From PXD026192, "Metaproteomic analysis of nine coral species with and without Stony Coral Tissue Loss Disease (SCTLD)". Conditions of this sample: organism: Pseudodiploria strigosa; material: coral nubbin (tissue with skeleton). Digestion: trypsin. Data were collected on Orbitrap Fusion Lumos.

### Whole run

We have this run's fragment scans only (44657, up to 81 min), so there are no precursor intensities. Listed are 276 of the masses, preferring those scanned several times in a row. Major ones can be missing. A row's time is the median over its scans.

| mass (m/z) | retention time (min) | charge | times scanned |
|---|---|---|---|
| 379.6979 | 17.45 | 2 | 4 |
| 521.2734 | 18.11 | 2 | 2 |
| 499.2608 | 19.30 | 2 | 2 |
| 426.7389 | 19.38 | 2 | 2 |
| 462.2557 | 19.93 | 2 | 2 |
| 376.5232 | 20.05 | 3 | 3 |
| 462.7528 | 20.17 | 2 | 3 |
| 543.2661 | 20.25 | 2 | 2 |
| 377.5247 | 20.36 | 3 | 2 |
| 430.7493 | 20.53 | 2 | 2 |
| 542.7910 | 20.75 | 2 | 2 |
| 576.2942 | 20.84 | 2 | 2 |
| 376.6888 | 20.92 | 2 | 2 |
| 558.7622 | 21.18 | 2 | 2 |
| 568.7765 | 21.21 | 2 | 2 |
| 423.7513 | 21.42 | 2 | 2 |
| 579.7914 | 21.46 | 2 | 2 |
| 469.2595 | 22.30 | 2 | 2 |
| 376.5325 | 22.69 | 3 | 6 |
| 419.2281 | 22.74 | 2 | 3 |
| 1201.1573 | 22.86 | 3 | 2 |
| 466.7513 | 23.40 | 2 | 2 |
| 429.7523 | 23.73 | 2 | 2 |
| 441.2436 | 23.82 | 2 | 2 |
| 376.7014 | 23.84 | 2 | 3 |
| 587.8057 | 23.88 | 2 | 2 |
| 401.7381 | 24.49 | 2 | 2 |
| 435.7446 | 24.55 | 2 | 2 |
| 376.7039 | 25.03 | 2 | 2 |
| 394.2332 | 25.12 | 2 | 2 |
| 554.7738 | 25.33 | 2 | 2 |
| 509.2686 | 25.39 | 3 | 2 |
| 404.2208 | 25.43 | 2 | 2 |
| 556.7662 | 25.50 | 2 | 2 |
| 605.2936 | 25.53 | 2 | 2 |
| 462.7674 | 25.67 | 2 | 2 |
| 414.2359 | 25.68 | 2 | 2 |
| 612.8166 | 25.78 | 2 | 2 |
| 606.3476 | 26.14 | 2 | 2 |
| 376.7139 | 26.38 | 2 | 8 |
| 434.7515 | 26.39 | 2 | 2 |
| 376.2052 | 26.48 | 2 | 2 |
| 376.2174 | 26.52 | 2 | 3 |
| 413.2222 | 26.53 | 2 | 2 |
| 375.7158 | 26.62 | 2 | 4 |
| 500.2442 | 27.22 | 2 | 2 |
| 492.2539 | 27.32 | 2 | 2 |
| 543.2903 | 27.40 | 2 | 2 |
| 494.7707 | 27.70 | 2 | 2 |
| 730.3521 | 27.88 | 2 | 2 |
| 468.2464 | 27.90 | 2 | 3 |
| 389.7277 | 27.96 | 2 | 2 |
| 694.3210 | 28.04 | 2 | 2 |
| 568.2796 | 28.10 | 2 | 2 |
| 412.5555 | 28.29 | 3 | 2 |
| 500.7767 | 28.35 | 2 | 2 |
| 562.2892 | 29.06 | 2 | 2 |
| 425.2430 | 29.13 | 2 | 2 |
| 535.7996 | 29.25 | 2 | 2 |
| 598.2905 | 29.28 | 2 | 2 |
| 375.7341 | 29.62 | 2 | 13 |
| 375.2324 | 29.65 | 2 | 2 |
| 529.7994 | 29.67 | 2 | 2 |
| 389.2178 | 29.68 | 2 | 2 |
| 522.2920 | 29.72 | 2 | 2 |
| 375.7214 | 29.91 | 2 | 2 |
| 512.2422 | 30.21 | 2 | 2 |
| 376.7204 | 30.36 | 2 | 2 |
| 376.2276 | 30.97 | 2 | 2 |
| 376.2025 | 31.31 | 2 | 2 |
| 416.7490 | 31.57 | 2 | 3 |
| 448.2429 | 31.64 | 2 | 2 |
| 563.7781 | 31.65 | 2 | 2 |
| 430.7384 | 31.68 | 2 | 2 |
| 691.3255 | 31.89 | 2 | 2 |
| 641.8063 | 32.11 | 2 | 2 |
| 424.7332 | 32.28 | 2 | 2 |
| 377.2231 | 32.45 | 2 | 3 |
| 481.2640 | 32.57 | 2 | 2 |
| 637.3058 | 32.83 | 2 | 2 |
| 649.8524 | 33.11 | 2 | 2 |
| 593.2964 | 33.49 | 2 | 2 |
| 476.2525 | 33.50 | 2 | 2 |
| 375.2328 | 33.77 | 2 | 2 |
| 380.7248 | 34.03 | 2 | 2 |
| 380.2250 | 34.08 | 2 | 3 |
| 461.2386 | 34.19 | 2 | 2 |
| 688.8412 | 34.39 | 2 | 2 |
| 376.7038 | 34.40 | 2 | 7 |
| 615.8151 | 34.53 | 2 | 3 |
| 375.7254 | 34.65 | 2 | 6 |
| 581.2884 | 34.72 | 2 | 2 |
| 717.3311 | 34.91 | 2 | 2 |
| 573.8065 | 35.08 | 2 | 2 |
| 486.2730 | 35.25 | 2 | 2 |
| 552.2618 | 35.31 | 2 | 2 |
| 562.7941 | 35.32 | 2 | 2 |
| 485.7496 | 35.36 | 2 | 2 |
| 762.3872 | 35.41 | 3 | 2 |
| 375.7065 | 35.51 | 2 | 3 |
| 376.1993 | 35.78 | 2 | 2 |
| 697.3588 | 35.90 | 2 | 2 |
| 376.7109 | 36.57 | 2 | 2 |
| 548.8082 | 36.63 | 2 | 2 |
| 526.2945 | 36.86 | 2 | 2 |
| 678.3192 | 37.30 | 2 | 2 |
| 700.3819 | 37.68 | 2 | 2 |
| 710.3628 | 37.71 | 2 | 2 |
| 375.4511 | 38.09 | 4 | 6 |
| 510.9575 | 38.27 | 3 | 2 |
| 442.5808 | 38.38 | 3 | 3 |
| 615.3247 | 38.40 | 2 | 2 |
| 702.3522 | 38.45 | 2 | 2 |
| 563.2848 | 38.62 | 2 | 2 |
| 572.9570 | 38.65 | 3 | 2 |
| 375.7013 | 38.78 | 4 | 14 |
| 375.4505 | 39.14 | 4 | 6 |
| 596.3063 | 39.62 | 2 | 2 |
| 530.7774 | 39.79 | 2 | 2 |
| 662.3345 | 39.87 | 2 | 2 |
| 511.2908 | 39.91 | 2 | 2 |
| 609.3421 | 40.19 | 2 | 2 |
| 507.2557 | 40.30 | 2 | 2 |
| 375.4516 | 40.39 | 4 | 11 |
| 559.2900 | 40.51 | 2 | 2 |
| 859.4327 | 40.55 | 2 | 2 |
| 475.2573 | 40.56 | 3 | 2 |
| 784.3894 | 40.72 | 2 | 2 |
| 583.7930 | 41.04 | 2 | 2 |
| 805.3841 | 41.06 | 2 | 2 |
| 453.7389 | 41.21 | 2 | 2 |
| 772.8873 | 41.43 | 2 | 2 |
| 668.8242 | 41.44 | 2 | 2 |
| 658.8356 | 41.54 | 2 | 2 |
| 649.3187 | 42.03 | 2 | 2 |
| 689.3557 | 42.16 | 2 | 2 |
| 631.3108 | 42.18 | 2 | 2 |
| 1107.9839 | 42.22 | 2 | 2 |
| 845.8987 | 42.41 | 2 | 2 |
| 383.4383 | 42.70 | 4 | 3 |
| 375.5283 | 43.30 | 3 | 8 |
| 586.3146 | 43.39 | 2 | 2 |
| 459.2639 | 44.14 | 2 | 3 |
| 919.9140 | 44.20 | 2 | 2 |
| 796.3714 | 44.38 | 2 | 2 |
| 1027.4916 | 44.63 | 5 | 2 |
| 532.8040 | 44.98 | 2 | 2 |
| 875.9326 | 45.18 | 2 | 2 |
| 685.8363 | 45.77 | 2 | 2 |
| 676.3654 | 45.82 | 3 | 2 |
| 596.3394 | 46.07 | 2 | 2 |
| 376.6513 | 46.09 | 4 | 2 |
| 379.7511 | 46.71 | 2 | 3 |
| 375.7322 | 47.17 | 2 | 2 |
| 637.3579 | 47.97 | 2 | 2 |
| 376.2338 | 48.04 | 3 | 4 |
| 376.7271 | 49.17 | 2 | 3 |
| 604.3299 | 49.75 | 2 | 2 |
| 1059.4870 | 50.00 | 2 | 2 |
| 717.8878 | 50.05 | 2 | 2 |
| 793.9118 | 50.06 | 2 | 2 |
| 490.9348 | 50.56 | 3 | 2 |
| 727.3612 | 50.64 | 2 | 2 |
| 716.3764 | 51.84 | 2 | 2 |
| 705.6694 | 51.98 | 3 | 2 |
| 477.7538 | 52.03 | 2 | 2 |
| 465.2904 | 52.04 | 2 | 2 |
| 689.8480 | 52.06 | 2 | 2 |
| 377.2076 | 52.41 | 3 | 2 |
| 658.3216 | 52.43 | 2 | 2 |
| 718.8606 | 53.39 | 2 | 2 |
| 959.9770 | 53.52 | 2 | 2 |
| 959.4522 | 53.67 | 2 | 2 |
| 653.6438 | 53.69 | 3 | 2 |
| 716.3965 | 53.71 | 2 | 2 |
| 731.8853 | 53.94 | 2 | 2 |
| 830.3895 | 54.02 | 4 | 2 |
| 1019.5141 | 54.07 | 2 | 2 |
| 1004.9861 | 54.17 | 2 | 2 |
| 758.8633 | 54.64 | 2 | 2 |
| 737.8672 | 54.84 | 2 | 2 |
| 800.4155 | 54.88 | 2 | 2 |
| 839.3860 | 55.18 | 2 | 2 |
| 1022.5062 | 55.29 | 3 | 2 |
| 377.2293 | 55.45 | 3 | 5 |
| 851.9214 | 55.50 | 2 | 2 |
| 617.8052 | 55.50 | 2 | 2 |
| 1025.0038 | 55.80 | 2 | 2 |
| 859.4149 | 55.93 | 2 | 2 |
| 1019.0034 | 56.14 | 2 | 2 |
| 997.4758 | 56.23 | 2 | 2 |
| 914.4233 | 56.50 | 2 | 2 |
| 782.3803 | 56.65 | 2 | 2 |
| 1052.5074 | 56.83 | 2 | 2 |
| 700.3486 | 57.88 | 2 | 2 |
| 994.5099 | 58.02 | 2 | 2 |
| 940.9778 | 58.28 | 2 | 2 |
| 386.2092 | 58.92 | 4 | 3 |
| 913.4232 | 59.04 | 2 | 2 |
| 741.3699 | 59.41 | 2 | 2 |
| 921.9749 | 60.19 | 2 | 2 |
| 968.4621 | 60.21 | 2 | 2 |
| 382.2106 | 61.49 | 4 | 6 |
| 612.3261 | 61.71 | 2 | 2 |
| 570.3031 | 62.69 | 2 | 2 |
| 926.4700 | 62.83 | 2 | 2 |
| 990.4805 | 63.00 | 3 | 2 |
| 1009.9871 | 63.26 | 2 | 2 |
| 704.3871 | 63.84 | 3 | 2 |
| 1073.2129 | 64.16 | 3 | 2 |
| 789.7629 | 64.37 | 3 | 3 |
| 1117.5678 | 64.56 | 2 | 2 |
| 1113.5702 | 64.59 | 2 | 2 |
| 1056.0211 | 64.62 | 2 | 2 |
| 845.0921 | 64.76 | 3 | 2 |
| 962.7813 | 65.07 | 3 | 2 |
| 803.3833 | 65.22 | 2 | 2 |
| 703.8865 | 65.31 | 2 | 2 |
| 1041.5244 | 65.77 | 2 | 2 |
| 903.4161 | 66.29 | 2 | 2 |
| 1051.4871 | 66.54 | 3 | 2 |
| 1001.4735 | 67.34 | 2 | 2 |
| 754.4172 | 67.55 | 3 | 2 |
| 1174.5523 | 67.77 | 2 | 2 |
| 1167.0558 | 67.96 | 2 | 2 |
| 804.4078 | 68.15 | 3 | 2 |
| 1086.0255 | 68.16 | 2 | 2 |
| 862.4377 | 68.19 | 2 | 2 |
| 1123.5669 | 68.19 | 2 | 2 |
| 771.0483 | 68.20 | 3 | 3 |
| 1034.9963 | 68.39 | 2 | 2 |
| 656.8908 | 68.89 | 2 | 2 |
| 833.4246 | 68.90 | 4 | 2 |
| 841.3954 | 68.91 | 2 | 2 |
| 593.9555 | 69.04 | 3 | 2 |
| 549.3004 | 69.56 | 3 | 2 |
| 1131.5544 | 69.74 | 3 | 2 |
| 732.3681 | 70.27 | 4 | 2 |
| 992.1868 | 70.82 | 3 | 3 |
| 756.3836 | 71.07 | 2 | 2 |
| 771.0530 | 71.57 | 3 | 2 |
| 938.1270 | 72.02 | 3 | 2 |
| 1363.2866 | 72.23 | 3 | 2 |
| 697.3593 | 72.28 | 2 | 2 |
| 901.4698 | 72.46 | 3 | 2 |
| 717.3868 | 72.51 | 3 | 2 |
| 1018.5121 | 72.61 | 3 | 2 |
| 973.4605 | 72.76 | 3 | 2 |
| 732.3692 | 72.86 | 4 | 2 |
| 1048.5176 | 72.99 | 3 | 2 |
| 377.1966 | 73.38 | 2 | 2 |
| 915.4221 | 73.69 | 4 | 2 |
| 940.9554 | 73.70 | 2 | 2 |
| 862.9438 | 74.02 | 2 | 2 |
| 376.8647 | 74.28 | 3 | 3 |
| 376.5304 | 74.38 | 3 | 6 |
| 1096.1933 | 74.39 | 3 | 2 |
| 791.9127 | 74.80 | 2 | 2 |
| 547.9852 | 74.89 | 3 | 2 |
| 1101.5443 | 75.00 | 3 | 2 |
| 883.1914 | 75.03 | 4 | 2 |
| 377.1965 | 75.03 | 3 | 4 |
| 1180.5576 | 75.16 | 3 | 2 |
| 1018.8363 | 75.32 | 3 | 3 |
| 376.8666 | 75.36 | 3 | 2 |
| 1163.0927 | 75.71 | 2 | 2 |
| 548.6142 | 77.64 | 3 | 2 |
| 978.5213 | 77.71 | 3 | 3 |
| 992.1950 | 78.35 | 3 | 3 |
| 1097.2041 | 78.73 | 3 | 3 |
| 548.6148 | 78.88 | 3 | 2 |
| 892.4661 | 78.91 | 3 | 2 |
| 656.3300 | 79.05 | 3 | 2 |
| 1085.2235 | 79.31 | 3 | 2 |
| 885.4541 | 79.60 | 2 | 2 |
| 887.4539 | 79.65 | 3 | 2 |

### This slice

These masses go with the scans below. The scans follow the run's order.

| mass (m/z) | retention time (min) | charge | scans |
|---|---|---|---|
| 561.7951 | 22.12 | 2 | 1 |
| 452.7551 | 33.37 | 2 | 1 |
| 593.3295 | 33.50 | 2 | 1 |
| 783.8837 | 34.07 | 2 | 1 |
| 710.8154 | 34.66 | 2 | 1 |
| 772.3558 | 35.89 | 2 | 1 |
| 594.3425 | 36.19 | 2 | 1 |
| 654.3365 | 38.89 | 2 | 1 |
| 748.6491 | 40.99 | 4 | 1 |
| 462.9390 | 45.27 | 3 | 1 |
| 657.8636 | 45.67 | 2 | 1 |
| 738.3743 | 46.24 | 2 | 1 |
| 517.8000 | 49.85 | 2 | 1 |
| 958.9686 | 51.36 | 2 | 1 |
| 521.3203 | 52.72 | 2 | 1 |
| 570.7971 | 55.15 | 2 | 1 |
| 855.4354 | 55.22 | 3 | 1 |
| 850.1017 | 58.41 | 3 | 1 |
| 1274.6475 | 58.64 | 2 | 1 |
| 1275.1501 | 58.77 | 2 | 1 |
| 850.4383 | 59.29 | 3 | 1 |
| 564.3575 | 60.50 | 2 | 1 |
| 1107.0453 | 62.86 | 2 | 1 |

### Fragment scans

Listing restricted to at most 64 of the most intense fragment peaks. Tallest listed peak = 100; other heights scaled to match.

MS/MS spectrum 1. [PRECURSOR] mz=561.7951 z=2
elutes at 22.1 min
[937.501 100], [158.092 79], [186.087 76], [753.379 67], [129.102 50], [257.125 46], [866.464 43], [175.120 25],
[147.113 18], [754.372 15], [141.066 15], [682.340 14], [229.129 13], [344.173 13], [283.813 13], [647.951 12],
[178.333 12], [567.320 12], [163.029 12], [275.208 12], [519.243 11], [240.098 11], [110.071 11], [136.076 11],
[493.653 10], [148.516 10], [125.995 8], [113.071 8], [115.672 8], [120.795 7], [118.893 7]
Fragment matches: nothing assigned
Hits: unknown

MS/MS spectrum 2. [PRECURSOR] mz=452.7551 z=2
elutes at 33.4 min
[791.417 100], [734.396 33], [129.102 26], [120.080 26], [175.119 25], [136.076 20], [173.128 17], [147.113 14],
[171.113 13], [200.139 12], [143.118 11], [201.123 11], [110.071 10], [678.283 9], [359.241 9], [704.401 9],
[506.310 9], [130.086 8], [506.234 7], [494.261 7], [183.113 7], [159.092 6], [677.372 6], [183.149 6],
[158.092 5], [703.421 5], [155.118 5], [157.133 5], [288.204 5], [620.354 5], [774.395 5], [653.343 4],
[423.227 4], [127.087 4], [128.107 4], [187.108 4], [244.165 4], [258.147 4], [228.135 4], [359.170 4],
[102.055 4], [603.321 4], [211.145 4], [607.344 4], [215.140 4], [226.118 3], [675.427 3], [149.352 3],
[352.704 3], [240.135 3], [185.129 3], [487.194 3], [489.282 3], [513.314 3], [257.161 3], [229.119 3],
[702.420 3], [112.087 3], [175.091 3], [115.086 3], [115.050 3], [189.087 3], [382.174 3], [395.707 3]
Fragment matches: 791.417 is y8 | 734.396 is y7 | 120.080 is immonium F | 175.119 is y1 | 171.113 is b2 | 200.139 is a3 | 143.118 is a2 | 359.241 is y3 | 506.310 is y4 | 677.372 is y6 | 158.092 is y1-NH3 | 157.133 is internal-AI-CO | 288.204 is y2 | 620.354 is y5 | 774.395 is y8-NH3 | 228.135 is b3 | 603.321 is y5-NH3 | 185.129 is internal-AI | 489.282 is y4-NH3 | 112.087 is immonium R-NH3 | 115.050 is internal-GG | 382.174 is b5-NH3
Hits:
#1 LGGGNFAIR: 99%

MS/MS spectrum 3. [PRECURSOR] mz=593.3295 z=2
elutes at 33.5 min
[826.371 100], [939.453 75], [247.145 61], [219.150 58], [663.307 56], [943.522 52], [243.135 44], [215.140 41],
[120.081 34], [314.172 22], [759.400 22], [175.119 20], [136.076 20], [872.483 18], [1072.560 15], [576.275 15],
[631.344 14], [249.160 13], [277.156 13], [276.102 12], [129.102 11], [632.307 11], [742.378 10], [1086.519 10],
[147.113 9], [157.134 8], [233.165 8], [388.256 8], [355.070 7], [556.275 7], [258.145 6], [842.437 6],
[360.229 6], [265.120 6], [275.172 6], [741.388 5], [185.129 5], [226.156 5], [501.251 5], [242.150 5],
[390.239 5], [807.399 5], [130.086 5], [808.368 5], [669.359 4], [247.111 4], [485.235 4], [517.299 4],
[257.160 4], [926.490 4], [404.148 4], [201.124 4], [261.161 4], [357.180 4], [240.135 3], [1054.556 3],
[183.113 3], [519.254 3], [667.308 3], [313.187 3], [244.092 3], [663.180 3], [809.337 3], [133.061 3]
Fragment matches: 943.522 is y8 | 243.135 is b2 | 215.140 is a2 | 314.172 is b3 | 759.400 is y6 | 872.483 is y7 | 1072.560 is y9 | 631.344 is y5 | 129.102 is y1-H2O | 742.378 is y6-NH3 | 147.113 is y1 | 388.256 is y3 | 258.145 is y2-NH3 | 275.172 is y2 | 741.388 is y6-H2O | 130.086 is y1-NH3 | 485.235 is internal-LQDQ | 257.160 is y2-H2O | 926.490 is y8-NH3 | 357.180 is internal-LQD | 1054.556 is y9-H2O | 313.187 is internal-ALQ
Hits:
#1 LEALQDQLQK: 60%
#2 ELALQDQLQK: 10%
Two adjacent residues could be the other way round.

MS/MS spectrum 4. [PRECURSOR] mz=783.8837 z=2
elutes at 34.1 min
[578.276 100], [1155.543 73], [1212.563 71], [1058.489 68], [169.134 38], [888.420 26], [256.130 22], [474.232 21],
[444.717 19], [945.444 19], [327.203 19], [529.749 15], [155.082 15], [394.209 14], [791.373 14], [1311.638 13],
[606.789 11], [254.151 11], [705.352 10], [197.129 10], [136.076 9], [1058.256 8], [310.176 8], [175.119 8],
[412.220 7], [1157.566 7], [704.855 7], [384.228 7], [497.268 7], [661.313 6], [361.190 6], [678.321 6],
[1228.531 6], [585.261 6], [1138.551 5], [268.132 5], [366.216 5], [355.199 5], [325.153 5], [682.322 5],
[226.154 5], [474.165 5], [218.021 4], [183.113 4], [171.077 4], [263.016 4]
Fragment matches: 578.276 is y11^2 | 1155.543 is y11 | 1212.563 is y12 | 1058.489 is y10 | 169.134 is internal-PV-CO | 888.420 is y8 | 256.130 is b3 | 474.232 is y4 | 444.717 is y8^2 | 945.444 is y9 | 327.203 is a4 | 529.749 is y10^2 | 155.082 is internal-GP | 394.209 is b5-H2O | 791.373 is y7 | 1311.638 is y13 | 606.789 is y12^2 | 254.151 is internal-GPV | 705.352 is y14^2 iso1 | 197.129 is internal-PV | 175.119 is y1 | 412.220 is b5 | 704.855 is y14^2 | 384.228 is a5 | 361.190 is y3 | 678.321 is y6 | 268.132 is internal-GPP(+15.99) | 355.199 is b4 | 325.153 is internal-GPP(+15.99)G | 171.077 is internal-P(+15.99)G
Hits:
#1 TGPVGPP(+15.99)GPP(+15.99)GFP(+15.99)GER: 75%

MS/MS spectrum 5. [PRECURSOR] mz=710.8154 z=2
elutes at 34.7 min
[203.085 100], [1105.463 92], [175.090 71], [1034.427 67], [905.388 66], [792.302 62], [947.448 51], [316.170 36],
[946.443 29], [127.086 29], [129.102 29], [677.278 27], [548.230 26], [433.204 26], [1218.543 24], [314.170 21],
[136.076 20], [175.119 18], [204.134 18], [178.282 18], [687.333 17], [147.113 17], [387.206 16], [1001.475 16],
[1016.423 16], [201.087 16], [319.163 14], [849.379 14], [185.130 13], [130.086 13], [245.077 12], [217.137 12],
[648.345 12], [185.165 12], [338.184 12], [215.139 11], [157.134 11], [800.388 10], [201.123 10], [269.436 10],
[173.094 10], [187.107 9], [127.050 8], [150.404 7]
Fragment matches: 203.085 is b2 | 1105.463 is y10 | 175.090 is a2 | 1034.427 is y9 | 905.388 is y8 | 792.302 is y7 | 316.170 is b3 | 129.102 is y1-H2O | 677.278 is y6 | 548.230 is y5 | 433.204 is y4 | 1218.543 is y11 | 314.170 is internal-IAE | 204.134 is y2 | 147.113 is y1 | 387.206 is b4 | 1016.423 is y9-H2O | 201.087 is internal-AE | 319.163 is y3 | 185.130 is internal-IA | 130.086 is y1-NH3 | 245.077 is internal-DE | 157.134 is internal-IA-CO | 187.107 is y2-NH3
Hits:
#1 AMIAEIDEDNDGK: 99%

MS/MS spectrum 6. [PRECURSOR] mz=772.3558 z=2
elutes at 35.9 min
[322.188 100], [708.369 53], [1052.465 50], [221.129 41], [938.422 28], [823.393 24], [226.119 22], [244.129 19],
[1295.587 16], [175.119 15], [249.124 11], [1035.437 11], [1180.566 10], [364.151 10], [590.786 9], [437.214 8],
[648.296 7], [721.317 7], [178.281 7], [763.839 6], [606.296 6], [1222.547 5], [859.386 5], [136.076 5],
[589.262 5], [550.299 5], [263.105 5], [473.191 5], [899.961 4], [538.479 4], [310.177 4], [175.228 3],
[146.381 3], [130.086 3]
Fragment matches: 322.188 is y2 | 708.369 is y6 | 1052.465 is y9 | 221.129 is a2 | 938.422 is y8 | 823.393 is y7 | 244.129 is internal-DK | 1295.587 is y11 | 175.119 is y1 | 249.124 is b2 | 1035.437 is y9-NH3 | 1180.566 is y10 | 364.151 is b3 | 590.786 is y10^2 | 437.214 is y3 | 648.296 is y11^2 | 721.317 is b6 | 763.839 is precursor-NH3^2 | 589.262 is b5-NH3 | 550.299 is y4 | 263.105 is internal-FD
Hits:
#1 TFDKNDDGTIDFR: 99%

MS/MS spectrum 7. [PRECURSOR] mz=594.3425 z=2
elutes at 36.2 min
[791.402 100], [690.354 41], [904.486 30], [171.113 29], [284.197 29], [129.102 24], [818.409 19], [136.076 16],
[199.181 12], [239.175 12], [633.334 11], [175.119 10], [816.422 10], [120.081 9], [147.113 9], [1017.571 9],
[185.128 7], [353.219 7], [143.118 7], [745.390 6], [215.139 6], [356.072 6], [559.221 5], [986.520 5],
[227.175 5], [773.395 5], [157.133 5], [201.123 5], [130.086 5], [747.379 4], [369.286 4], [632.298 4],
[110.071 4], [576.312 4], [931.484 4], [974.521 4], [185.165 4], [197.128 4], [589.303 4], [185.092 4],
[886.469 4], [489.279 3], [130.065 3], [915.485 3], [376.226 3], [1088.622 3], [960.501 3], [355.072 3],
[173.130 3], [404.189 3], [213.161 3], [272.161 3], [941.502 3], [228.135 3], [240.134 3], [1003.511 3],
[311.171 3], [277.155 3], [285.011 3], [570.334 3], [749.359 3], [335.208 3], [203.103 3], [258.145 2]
Fragment matches: 791.402 is y9 | 690.354 is y8 | 904.486 is y10 | 171.113 is b2 | 284.197 is b3 | 199.181 is internal-LI-CO | 633.334 is y7 | 175.119 is y1 | 1017.571 is y11 | 185.128 is internal-AL | 143.118 is a2 | 215.139 is internal-IT | 227.175 is internal-LI | 773.395 is y9-H2O | 157.133 is internal-AL-CO | 576.312 is y6 | 197.128 is internal-IT-H2O | 886.469 is y10-H2O | 489.279 is y5 | 272.161 is internal-ITG | 228.135 is internal-GIG | 240.134 is internal-SGI-H2O | 258.145 is internal-SGI
Hits:
#1 VALITGGSSGIGR: 99%

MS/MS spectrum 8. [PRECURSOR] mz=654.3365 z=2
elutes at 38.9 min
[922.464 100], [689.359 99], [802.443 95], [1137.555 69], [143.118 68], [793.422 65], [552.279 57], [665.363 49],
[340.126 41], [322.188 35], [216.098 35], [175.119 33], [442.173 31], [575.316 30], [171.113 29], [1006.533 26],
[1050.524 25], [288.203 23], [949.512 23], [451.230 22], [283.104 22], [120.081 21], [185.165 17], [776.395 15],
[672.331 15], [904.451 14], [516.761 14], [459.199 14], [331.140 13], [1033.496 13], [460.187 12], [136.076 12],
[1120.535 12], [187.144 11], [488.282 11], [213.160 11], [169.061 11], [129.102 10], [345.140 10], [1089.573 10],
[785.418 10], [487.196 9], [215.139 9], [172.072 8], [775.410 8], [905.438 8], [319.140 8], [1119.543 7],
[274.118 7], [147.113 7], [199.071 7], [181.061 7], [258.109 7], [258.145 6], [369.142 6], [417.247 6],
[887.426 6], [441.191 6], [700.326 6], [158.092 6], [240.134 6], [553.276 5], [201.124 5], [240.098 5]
Fragment matches: 922.464 is y7 | 1137.555 is y9 | 143.118 is a2 | 793.422 is y6 | 552.279 is y4 | 665.363 is y5 | 322.188 is y2 | 216.098 is internal-SQ | 175.119 is y1 | 171.113 is b2 | 1050.524 is y8 | 451.230 is y3 | 120.081 is immonium F | 776.395 is y6-NH3 | 904.451 is y7-H2O | 516.761 is y8-H2O^2 | 1033.496 is y8-NH3 | 1120.535 is y9-NH3 | 187.144 is internal-LT-CO | 345.140 is internal-SQE | 215.139 is internal-LT | 775.410 is y6-H2O | 905.438 is y7-NH3 | 1119.543 is y9-H2O | 258.109 is internal-QE | 258.145 is b3 | 158.092 is y1-NH3 | 240.134 is b3-H2O | 201.124 is internal-IS | 240.098 is internal-QE-H2O
Hits:
#1 GISQEQLTEFR: 99%

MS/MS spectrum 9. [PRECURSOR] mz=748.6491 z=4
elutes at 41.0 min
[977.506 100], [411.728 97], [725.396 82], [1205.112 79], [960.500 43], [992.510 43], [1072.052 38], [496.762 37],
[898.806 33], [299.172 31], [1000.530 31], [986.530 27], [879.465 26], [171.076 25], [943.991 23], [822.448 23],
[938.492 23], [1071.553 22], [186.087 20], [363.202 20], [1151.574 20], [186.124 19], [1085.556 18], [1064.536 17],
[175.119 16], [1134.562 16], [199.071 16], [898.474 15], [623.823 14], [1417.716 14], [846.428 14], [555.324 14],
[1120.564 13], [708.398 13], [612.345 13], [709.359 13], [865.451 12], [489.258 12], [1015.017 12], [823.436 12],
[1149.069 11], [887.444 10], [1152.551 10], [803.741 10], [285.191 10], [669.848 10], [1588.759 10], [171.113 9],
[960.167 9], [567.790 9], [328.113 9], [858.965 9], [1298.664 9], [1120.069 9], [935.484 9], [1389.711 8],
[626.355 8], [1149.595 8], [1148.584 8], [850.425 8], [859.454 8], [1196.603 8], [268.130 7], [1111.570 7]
Fragment matches: 977.506 is y20-H2O^2 | 411.728 is y8^2 | 725.396 is y7 | 1205.112 is y25^2 | 992.510 is y10 | 1072.052 is y22^2 iso1 | 496.762 is y10^2 | 898.806 is y28^3 iso1 | 299.172 is b3 | 1000.530 is b21^2 | 986.530 is y20^2 | 879.465 is y9 | 171.076 is internal-P(+15.99)G | 943.991 is b20^2 | 822.448 is y8 | 1071.553 is y22^2 | 186.087 is internal-GQ | 363.202 is y7^2 | 186.124 is internal-GK | 1085.556 is b23^2 | 175.119 is y1 | 898.474 is y28^3 | 846.428 is y26^3 | 555.324 is y5 | 1120.564 is y23^2 iso1 | 612.345 is y6 | 865.451 is y27^3 | 1015.017 is y21^2 | 803.741 is y25^3 | 285.191 is internal-VGK | 171.113 is b2 | 960.167 is y30^3 | 858.965 is b18^2 | 1120.069 is y23^2 | 935.484 is b20-NH3^2 | 1148.584 is y24^2 | 1196.603 is y25-NH3^2 | 268.130 is internal-P(+15.99)GP | 1111.570 is y23-NH3^2
Hits:
#1 IGQVGKP(+15.99)GPP(+15.99)GPSGERGLP(+15.99)GLP(+15.99)GPP(+15.99)GPP(+15.99)GLR: 70%

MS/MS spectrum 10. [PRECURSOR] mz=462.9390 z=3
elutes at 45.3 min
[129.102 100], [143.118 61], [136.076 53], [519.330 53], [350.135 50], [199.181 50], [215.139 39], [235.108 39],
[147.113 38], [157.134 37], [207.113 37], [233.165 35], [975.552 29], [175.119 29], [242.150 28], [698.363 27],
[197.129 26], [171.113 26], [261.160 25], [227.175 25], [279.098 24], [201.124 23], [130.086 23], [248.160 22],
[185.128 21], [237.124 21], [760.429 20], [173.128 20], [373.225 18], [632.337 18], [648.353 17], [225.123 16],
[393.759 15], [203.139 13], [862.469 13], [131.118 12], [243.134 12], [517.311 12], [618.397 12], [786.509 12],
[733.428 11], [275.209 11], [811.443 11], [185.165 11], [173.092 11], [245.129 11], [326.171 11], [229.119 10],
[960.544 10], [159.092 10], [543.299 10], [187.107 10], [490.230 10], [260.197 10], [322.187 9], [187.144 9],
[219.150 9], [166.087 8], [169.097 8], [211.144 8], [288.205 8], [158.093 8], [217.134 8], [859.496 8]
Fragment matches: 157.134 is a2 | 175.119 is y1 | 185.128 is b2 | 760.429 is y6 | 632.337 is y5 | 517.311 is y4 | 960.544 is y8 | 158.093 is y1-NH3 | 859.496 is y7
Hits:
#1 ALEITVKDLQTR: 90%

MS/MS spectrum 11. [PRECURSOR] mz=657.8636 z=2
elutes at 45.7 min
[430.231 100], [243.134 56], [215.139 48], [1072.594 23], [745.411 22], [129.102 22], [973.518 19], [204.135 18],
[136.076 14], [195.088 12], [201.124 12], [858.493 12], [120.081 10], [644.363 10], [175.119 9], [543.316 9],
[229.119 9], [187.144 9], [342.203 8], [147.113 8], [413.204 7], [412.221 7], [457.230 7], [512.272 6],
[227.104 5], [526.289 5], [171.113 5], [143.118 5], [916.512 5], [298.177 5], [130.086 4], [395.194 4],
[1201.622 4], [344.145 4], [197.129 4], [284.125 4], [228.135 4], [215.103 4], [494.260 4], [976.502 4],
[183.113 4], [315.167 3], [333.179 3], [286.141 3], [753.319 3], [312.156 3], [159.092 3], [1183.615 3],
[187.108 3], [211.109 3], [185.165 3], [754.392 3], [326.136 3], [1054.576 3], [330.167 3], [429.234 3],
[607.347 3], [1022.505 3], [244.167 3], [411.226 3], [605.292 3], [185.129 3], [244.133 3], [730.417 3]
Fragment matches: 430.231 is y4 | 243.134 is b2 | 215.139 is a2 | 1072.594 is y10 | 745.411 is y7 | 129.102 is y1-H2O | 973.518 is y9 | 204.135 is y2 | 201.124 is internal-EV-CO | 858.493 is y8 | 644.363 is y6 | 543.316 is y5 | 229.119 is internal-EV | 342.203 is b3 | 147.113 is y1 | 413.204 is y4-NH3 | 412.221 is y4-H2O | 457.230 is b4 | 227.104 is internal-PE | 526.289 is y5-NH3 | 130.086 is y1-NH3 | 1201.622 is y11 | 344.145 is internal-EVD | 284.125 is internal-PEG | 215.103 is internal-VD | 315.167 is y3-H2O | 333.179 is y3 | 312.156 is internal-DLT-H2O | 1183.615 is y11-H2O | 187.108 is y2-NH3 | 211.109 is internal-EV-H2O | 754.392 is b7-H2O | 326.136 is internal-EVD-H2O | 1054.576 is y10-H2O | 330.167 is internal-DLT | 429.234 is a4
Hits:
#1 IEVDLTTIPEGK: 99%

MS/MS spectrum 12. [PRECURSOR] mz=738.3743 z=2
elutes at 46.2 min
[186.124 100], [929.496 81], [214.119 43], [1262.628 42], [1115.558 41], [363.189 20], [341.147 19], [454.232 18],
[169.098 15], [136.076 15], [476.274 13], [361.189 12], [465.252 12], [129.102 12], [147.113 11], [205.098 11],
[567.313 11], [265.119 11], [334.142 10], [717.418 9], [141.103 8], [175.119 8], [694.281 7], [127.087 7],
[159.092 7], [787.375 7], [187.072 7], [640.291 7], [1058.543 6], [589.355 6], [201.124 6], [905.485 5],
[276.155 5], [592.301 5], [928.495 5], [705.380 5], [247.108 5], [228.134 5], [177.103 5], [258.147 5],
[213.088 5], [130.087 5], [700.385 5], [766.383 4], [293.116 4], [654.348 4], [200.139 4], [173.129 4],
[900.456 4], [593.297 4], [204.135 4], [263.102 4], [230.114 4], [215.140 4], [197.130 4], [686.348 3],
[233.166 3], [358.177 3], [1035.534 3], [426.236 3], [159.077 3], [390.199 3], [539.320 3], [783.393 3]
Fragment matches: 186.124 is a2 | 929.496 is y8 | 214.119 is b2 | 1262.628 is y11 | 1115.558 is y10 | 363.189 is y3 | 341.147 is internal-PDQ | 454.232 is internal-PDQL | 476.274 is y4 | 361.189 is b3 | 465.252 is y8^2 | 129.102 is y1-H2O | 147.113 is y1 | 205.098 is internal-FG | 567.313 is internal-PDQLI | 334.142 is internal-FGE | 717.418 is y6 | 187.072 is internal-GE | 1058.543 is y9 | 589.355 is y5 | 201.124 is internal-IS | 276.155 is y2 | 177.103 is internal-FG-CO | 258.147 is y2-H2O | 213.088 is internal-PD | 130.087 is y1-NH3 | 700.385 is y6-NH3 | 654.348 is internal-PDQLIS | 173.129 is internal-IS-CO | 159.077 is internal-GE-CO
Hits:
#1 NVFGEPDQLISEK: 99%

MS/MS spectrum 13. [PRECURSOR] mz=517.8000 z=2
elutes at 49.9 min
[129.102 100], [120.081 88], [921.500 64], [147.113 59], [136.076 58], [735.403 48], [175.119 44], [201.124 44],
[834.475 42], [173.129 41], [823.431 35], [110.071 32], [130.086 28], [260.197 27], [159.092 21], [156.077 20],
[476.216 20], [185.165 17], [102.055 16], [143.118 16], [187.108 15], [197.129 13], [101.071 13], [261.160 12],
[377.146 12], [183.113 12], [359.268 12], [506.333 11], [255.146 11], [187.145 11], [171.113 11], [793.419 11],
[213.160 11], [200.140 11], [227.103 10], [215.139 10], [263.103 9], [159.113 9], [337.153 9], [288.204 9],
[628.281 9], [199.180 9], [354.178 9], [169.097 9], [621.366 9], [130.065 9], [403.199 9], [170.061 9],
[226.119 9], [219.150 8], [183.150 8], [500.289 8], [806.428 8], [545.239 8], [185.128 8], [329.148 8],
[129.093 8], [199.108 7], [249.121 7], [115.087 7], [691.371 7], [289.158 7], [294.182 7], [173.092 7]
Fragment matches: 129.102 is y1-H2O | 120.081 is immonium F | 921.500 is y8 | 147.113 is y1 | 735.403 is y6 | 201.124 is b2 | 834.475 is y7 | 173.129 is a2 | 130.086 is y1-NH3 | 260.197 is y2 | 476.216 is internal-VNDF | 377.146 is internal-NDF | 183.113 is b2-H2O | 359.268 is y3 | 506.333 is y4 | 621.366 is y5 | 329.148 is internal-VND
Hits:
#1 LSVNDFVLK: 99%

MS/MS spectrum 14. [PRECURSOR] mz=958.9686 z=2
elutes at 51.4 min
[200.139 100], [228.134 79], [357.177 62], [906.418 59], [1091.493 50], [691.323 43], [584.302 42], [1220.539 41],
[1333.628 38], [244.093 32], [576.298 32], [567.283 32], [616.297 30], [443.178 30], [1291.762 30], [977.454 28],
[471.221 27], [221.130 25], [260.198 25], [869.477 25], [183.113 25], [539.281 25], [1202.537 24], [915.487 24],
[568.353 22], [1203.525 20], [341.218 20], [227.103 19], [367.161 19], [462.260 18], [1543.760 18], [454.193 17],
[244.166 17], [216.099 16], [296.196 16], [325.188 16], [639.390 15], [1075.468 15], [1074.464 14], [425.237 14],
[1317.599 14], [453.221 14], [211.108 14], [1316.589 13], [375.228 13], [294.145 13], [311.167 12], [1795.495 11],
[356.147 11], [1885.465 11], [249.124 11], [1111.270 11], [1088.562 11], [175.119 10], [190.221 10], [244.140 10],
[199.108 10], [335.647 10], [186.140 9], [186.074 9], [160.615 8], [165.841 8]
Fragment matches: 200.139 is a2 | 228.134 is b2 | 357.177 is b3 | 906.418 is y8 | 1091.493 is y10 | 691.323 is y6 | 584.302 is b5 | 1220.539 is y11 | 1333.628 is y12 | 244.093 is internal-EN | 576.298 is y5 | 567.283 is b5-NH3 | 977.454 is y9 | 471.221 is b4 | 260.198 is y2 | 1202.537 is y11-H2O | 1203.525 is y11-NH3 | 341.218 is internal-NLL | 462.260 is y4 | 454.193 is b4-NH3 | 216.099 is internal-SQ | 1075.468 is y10-NH3 iso1 | 1074.464 is y10-NH3 | 1317.599 is y12-NH3 iso1 | 211.108 is b2-NH3 | 1316.589 is y12-NH3 | 375.228 is y3
Hits:
#1 NLENLLENASQDNSDLK: 99%

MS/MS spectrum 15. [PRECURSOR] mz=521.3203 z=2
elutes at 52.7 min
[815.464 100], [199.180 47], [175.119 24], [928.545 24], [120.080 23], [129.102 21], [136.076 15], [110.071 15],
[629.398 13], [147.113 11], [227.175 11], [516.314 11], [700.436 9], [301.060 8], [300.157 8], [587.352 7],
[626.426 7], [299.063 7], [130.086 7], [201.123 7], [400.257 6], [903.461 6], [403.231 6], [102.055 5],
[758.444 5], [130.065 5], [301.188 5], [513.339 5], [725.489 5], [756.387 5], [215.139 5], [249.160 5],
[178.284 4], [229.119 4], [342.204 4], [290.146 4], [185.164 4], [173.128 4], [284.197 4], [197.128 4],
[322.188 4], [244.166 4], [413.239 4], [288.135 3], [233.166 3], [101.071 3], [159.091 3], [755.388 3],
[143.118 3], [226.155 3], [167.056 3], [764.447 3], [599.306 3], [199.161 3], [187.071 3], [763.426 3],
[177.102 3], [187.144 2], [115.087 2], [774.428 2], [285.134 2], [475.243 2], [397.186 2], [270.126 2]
Fragment matches: 815.464 is y7 | 199.180 is a2 | 175.119 is y1 | 928.545 is y8 | 629.398 is y5 | 227.175 is b2 | 516.314 is y4 | 300.157 is internal-LGE | 201.123 is internal-LD-CO | 403.231 is y3 | 102.055 is immonium E | 758.444 is y6 | 229.119 is internal-LD | 342.204 is internal-LLD | 290.146 is y2 | 284.197 is b3 | 413.239 is b4 | 187.071 is internal-GE
Hits:
#1 LLGELLLDR: 98%

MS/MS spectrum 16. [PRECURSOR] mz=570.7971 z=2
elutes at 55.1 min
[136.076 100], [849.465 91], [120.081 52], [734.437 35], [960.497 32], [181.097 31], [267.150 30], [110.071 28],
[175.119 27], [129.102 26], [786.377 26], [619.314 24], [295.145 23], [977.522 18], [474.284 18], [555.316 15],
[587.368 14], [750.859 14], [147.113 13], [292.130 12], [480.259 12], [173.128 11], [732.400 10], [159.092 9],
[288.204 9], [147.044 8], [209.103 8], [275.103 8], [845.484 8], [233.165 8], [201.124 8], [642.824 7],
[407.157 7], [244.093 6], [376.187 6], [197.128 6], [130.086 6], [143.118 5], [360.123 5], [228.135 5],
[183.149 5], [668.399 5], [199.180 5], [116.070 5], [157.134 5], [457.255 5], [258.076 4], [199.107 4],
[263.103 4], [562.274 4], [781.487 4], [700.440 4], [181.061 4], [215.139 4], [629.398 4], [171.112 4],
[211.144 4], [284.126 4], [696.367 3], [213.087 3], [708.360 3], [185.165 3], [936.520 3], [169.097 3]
Fragment matches: 136.076 is immonium Y | 849.465 is y6 | 120.081 is immonium F | 734.437 is y5 | 960.497 is y7-NH3 | 175.119 is y1 | 977.522 is y7 | 474.284 is y3 | 587.368 is y4 | 292.130 is b2 | 480.259 is y7-H2O^2 | 159.092 is immonium W | 288.204 is y2 | 275.103 is b2-NH3 | 407.157 is b3 | 244.093 is internal-QD | 376.187 is internal-DFL | 457.255 is y3-NH3 | 263.103 is internal-DF
Hits:
#1 YQDFLWLR: 99%

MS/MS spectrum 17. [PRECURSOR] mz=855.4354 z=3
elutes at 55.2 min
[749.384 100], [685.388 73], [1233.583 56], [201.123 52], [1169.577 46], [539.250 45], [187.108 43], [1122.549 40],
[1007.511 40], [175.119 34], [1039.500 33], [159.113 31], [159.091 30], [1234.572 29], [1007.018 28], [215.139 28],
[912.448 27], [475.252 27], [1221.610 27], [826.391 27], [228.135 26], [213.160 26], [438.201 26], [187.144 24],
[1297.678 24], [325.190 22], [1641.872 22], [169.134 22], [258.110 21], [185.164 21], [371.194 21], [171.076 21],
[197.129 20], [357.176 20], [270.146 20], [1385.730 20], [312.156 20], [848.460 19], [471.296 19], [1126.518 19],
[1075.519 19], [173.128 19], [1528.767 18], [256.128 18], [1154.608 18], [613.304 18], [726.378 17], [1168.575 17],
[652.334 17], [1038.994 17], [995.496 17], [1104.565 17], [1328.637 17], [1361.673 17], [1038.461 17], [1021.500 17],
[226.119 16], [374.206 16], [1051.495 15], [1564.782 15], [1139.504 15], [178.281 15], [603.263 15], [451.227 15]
Fragment matches: 749.384 is y7 | 685.388 is y7-CH4SO | 1233.583 is y11 | 1169.577 is y11-CH4SO | 539.250 is y5 | 187.108 is b2 | 159.113 is a2 | 912.448 is y8 | 475.252 is y5-CH4SO | 438.201 is y4 | 1297.678 is y12-CH4SO | 357.176 is b4-H2O | 1075.519 is y9 | 256.128 is b3-H2O | 652.334 is y6 | 995.496 is y18^2 | 1361.673 is y12 | 374.206 is y4-CH4SO
Hits:
#1 VSSTLSSLEGELKGTYYPLTGM(+15.99)SK: 90%

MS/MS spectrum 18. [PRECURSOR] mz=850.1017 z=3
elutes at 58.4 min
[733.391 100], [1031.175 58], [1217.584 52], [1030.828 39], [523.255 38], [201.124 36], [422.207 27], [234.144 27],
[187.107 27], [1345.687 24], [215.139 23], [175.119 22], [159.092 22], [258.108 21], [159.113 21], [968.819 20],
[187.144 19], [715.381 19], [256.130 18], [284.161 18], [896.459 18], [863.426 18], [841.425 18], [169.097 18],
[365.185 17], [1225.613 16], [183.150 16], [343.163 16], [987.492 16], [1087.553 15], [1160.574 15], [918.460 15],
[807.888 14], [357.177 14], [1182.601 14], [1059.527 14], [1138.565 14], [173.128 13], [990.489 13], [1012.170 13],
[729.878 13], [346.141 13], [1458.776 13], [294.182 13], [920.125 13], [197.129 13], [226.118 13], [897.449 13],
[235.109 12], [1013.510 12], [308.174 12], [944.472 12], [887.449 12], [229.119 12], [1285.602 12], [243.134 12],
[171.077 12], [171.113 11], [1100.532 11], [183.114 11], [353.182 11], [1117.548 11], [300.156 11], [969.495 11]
Against scan 17, this peptide measures about 16.00 Da lighter. Shared peaks include scan 17's b2. Moved by the same mass: scan 17's y4 to 422.207, y5 to 523.255, y7 to 733.391, y8 to 896.459, y9 to 1059.527.
Fragment matches: 733.391 is y7 | 1217.584 is y11 | 523.255 is y5 | 201.124 is internal-LS | 422.207 is y4 | 234.144 is y2 | 187.107 is b2 | 1345.687 is y12 | 215.139 is internal-TL | 159.113 is a2 | 187.144 is internal-TL-CO | 715.381 is y7-H2O | 256.130 is b3-H2O | 896.459 is y8 | 169.097 is b2-H2O | 365.185 is y3 | 987.492 is y18^2 | 1087.553 is y20^2 | 1160.574 is y10 | 357.177 is b4-H2O | 1059.527 is y9 | 173.128 is internal-LS-CO | 729.878 is y13^2 | 1458.776 is y13 | 197.129 is internal-TL-H2O | 1013.510 is b19^2 | 887.449 is y16^2 | 243.134 is internal-LE | 183.114 is internal-LS-H2O | 300.156 is internal-LEG
Hits:
#1 VSSTLSSLEGELKGTYYPLTGMSK: 99%

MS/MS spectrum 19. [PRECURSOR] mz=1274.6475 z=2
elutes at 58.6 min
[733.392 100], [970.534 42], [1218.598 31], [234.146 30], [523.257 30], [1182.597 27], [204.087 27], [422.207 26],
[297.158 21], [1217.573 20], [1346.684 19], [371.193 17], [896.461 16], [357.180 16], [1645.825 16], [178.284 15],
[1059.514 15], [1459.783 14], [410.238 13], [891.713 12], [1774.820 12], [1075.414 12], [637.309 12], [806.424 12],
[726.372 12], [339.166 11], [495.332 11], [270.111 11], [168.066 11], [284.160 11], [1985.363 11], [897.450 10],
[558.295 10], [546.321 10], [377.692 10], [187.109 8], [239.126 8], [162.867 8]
The same neutral mass as scan 18, in a different charge state and at about the same time. Shared peaks include that scan's b2, y2, y4, y5, y7, y8, y9 and y11.
Fragment matches: 733.392 is y7 | 234.146 is y2 | 523.257 is y5 | 422.207 is y4 | 1217.573 is y11 | 896.461 is y8 | 357.180 is b4-H2O | 1059.514 is y9 | 187.109 is b2
Hits:
#1 VSSTLSSLEGELKGTYYPLTGMSK: 90%

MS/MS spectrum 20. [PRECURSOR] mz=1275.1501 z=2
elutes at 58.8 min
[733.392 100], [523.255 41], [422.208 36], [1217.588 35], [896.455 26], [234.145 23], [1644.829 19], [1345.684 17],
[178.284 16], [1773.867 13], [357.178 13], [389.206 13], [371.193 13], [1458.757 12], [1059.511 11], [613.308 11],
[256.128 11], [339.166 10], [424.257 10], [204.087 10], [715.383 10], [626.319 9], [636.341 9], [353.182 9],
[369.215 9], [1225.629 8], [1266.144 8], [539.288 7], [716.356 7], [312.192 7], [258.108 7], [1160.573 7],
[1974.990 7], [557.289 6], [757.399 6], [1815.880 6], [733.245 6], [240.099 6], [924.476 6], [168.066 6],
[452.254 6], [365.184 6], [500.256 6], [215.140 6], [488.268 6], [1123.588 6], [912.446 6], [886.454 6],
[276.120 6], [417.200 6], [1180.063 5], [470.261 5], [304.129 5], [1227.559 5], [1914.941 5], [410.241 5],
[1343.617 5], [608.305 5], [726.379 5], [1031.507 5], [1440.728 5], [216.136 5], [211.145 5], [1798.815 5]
Fragment matches: 733.392 is y7 | 523.255 is y5 | 422.208 is y4 | 1217.588 is y11 | 896.455 is y8 | 234.145 is y2 | 1644.829 is y15 | 1345.684 is y12 | 1773.867 is y16 | 357.178 is b4-H2O | 389.206 is internal-SSTL | 1458.757 is y13 | 1059.511 is y9 | 256.128 is b3-H2O | 715.383 is y7-H2O | 636.341 is y6 | 369.215 is internal-PLTG | 1266.144 is precursor-NH3^2 | 716.356 is y7-NH3 | 312.192 is internal-PLT | 258.108 is internal-SST-H2O | 1160.573 is y10 | 557.289 is b6-H2O | 757.399 is b8-H2O | 1815.880 is b17 | 365.184 is y3 | 500.256 is internal-PLTGM | 215.140 is internal-TL | 488.268 is b5 | 886.454 is b9-H2O | 276.120 is internal-SST | 417.200 is internal-SSLE | 470.261 is b5-H2O | 216.136 is y2-H2O | 211.145 is internal-PL
Hits:
#1 VSSTLSSLEGELKGTYYPLTGMSK as its M+1 isotope: 99%

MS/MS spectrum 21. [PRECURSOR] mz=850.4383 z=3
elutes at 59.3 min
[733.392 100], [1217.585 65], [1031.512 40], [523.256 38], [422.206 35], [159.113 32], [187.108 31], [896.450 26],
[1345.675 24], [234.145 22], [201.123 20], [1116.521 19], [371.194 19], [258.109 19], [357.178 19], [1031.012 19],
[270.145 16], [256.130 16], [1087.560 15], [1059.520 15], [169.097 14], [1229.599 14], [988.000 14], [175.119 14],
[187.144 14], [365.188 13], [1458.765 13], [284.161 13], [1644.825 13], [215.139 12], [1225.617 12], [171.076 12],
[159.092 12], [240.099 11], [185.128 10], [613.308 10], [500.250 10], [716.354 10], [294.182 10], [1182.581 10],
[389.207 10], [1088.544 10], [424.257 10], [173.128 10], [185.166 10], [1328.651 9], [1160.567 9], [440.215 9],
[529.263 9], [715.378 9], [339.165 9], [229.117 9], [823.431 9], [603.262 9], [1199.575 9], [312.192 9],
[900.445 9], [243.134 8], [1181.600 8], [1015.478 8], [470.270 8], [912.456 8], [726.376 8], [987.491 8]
Fragment matches: 733.392 is y7 | 1217.585 is y11 | 1031.512 is y19^2 iso1 | 523.256 is y5 | 422.206 is y4 | 159.113 is a2 | 187.108 is b2 | 896.450 is y8 | 1345.675 is y12 | 234.145 is y2 | 201.123 is internal-LS | 357.178 is b4-H2O | 1031.012 is y19^2 | 256.130 is b3-H2O | 1087.560 is y20^2 | 1059.520 is y9 | 169.097 is b2-H2O | 988.000 is y18^2 iso1 | 187.144 is internal-TL-CO | 365.188 is y3 | 1458.765 is y13 | 1644.825 is y15 | 215.139 is internal-TL | 500.250 is internal-PLTGM | 716.354 is y7-NH3 | 294.182 is internal-PLT-H2O | 173.128 is internal-LS-CO | 1328.651 is y12-NH3 | 1160.567 is y10 | 440.215 is y8-NH3^2 | 715.378 is y7-H2O | 1199.575 is y11-H2O | 312.192 is internal-PLT | 243.134 is internal-LE | 1181.600 is y22^2 | 987.491 is y18^2
Hits:
#1 VSSTLSSLEGELKGTYYPLTGMSK as its M+1 isotope: 99%

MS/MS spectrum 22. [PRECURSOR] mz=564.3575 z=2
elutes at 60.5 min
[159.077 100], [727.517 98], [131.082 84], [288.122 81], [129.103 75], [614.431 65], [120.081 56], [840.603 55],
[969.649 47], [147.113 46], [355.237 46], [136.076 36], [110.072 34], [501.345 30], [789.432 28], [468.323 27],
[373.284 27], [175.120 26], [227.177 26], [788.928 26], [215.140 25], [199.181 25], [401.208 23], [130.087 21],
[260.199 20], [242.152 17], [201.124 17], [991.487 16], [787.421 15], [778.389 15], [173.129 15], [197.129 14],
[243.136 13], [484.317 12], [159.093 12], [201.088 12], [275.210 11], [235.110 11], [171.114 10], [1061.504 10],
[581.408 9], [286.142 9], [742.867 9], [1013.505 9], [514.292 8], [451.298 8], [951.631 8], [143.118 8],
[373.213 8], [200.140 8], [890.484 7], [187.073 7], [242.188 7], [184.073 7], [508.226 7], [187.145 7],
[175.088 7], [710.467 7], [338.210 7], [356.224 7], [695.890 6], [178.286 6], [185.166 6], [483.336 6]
Fragment matches: 159.077 is b2 | 727.517 is y6 | 131.082 is a2 | 288.122 is b3 | 129.103 is y1-H2O | 614.431 is y5 | 840.603 is y7 | 969.649 is y8 | 147.113 is y1 | 355.237 is internal-LLQ | 501.345 is y4 | 468.323 is internal-ILLQ | 373.284 is y3 | 227.177 is internal-IL | 215.140 is internal-EI-CO | 199.181 is internal-IL-CO | 401.208 is b4 | 130.087 is y1-NH3 | 260.199 is y2 | 242.152 is internal-LQ | 243.136 is internal-EI | 484.317 is y4-NH3 | 201.088 is internal-AE | 514.292 is b5 | 951.631 is y8-H2O | 373.213 is a4 | 242.188 is y2-H2O | 338.210 is internal-EIL-H2O | 356.224 is internal-EIL | 483.336 is y4-H2O
Hits:
#1 SAEILLQLLK: 99%

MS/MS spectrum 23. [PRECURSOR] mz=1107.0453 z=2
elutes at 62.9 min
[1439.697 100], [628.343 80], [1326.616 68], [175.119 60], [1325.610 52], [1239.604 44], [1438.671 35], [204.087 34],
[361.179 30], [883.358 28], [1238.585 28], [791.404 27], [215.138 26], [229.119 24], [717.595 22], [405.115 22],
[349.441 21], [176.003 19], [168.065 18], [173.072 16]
Fragment matches: 628.343 is y6 | 1326.616 is y13 iso1 | 175.119 is y1 | 1325.610 is y13 | 361.179 is y3 | 1238.585 is y12 | 791.404 is y7 | 229.119 is b2
Hits:
#1 DLFANNVLSGGTTMYPGIADR as its M+1 isotope: 85%

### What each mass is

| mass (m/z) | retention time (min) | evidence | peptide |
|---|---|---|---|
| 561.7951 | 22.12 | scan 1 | unknown |
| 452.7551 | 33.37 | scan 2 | LGGGNFAIR |
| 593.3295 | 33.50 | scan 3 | LEALQDQLQK (uncertain) |
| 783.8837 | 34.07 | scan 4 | TGPVGPP(+15.99)GPP(+15.99)GFP(+15.99)GER (uncertain) |
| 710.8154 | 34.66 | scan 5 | AMIAEIDEDNDGK |
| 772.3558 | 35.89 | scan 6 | TFDKNDDGTIDFR |
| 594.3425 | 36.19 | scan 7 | VALITGGSSGIGR |
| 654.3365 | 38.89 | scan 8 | GISQEQLTEFR |
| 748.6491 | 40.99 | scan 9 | IGQVGKP(+15.99)GPP(+15.99)GPSGERGLP(+15.99)GLP(+15.99)GPP(+15.99)GPP(+15.99)GLR (uncertain) |
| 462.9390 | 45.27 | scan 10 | ALEITVKDLQTR |
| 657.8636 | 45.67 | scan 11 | IEVDLTTIPEGK |
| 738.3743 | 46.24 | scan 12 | NVFGEPDQLISEK |
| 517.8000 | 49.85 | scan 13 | LSVNDFVLK |
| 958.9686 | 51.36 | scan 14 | NLENLLENASQDNSDLK |
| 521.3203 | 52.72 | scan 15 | LLGELLLDR |
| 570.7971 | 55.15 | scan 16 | YQDFLWLR |
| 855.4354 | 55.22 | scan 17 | VSSTLSSLEGELKGTYYPLTGM(+15.99)SK |
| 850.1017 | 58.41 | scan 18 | VSSTLSSLEGELKGTYYPLTGMSK |
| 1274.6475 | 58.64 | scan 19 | VSSTLSSLEGELKGTYYPLTGMSK |
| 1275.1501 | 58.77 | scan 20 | VSSTLSSLEGELKGTYYPLTGMSK as its M+1 isotope |
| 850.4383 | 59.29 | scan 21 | VSSTLSSLEGELKGTYYPLTGMSK as its M+1 isotope |
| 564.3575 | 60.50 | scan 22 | SAEILLQLLK |
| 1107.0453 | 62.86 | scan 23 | DLFANNVLSGGTTMYPGIADR as its M+1 isotope |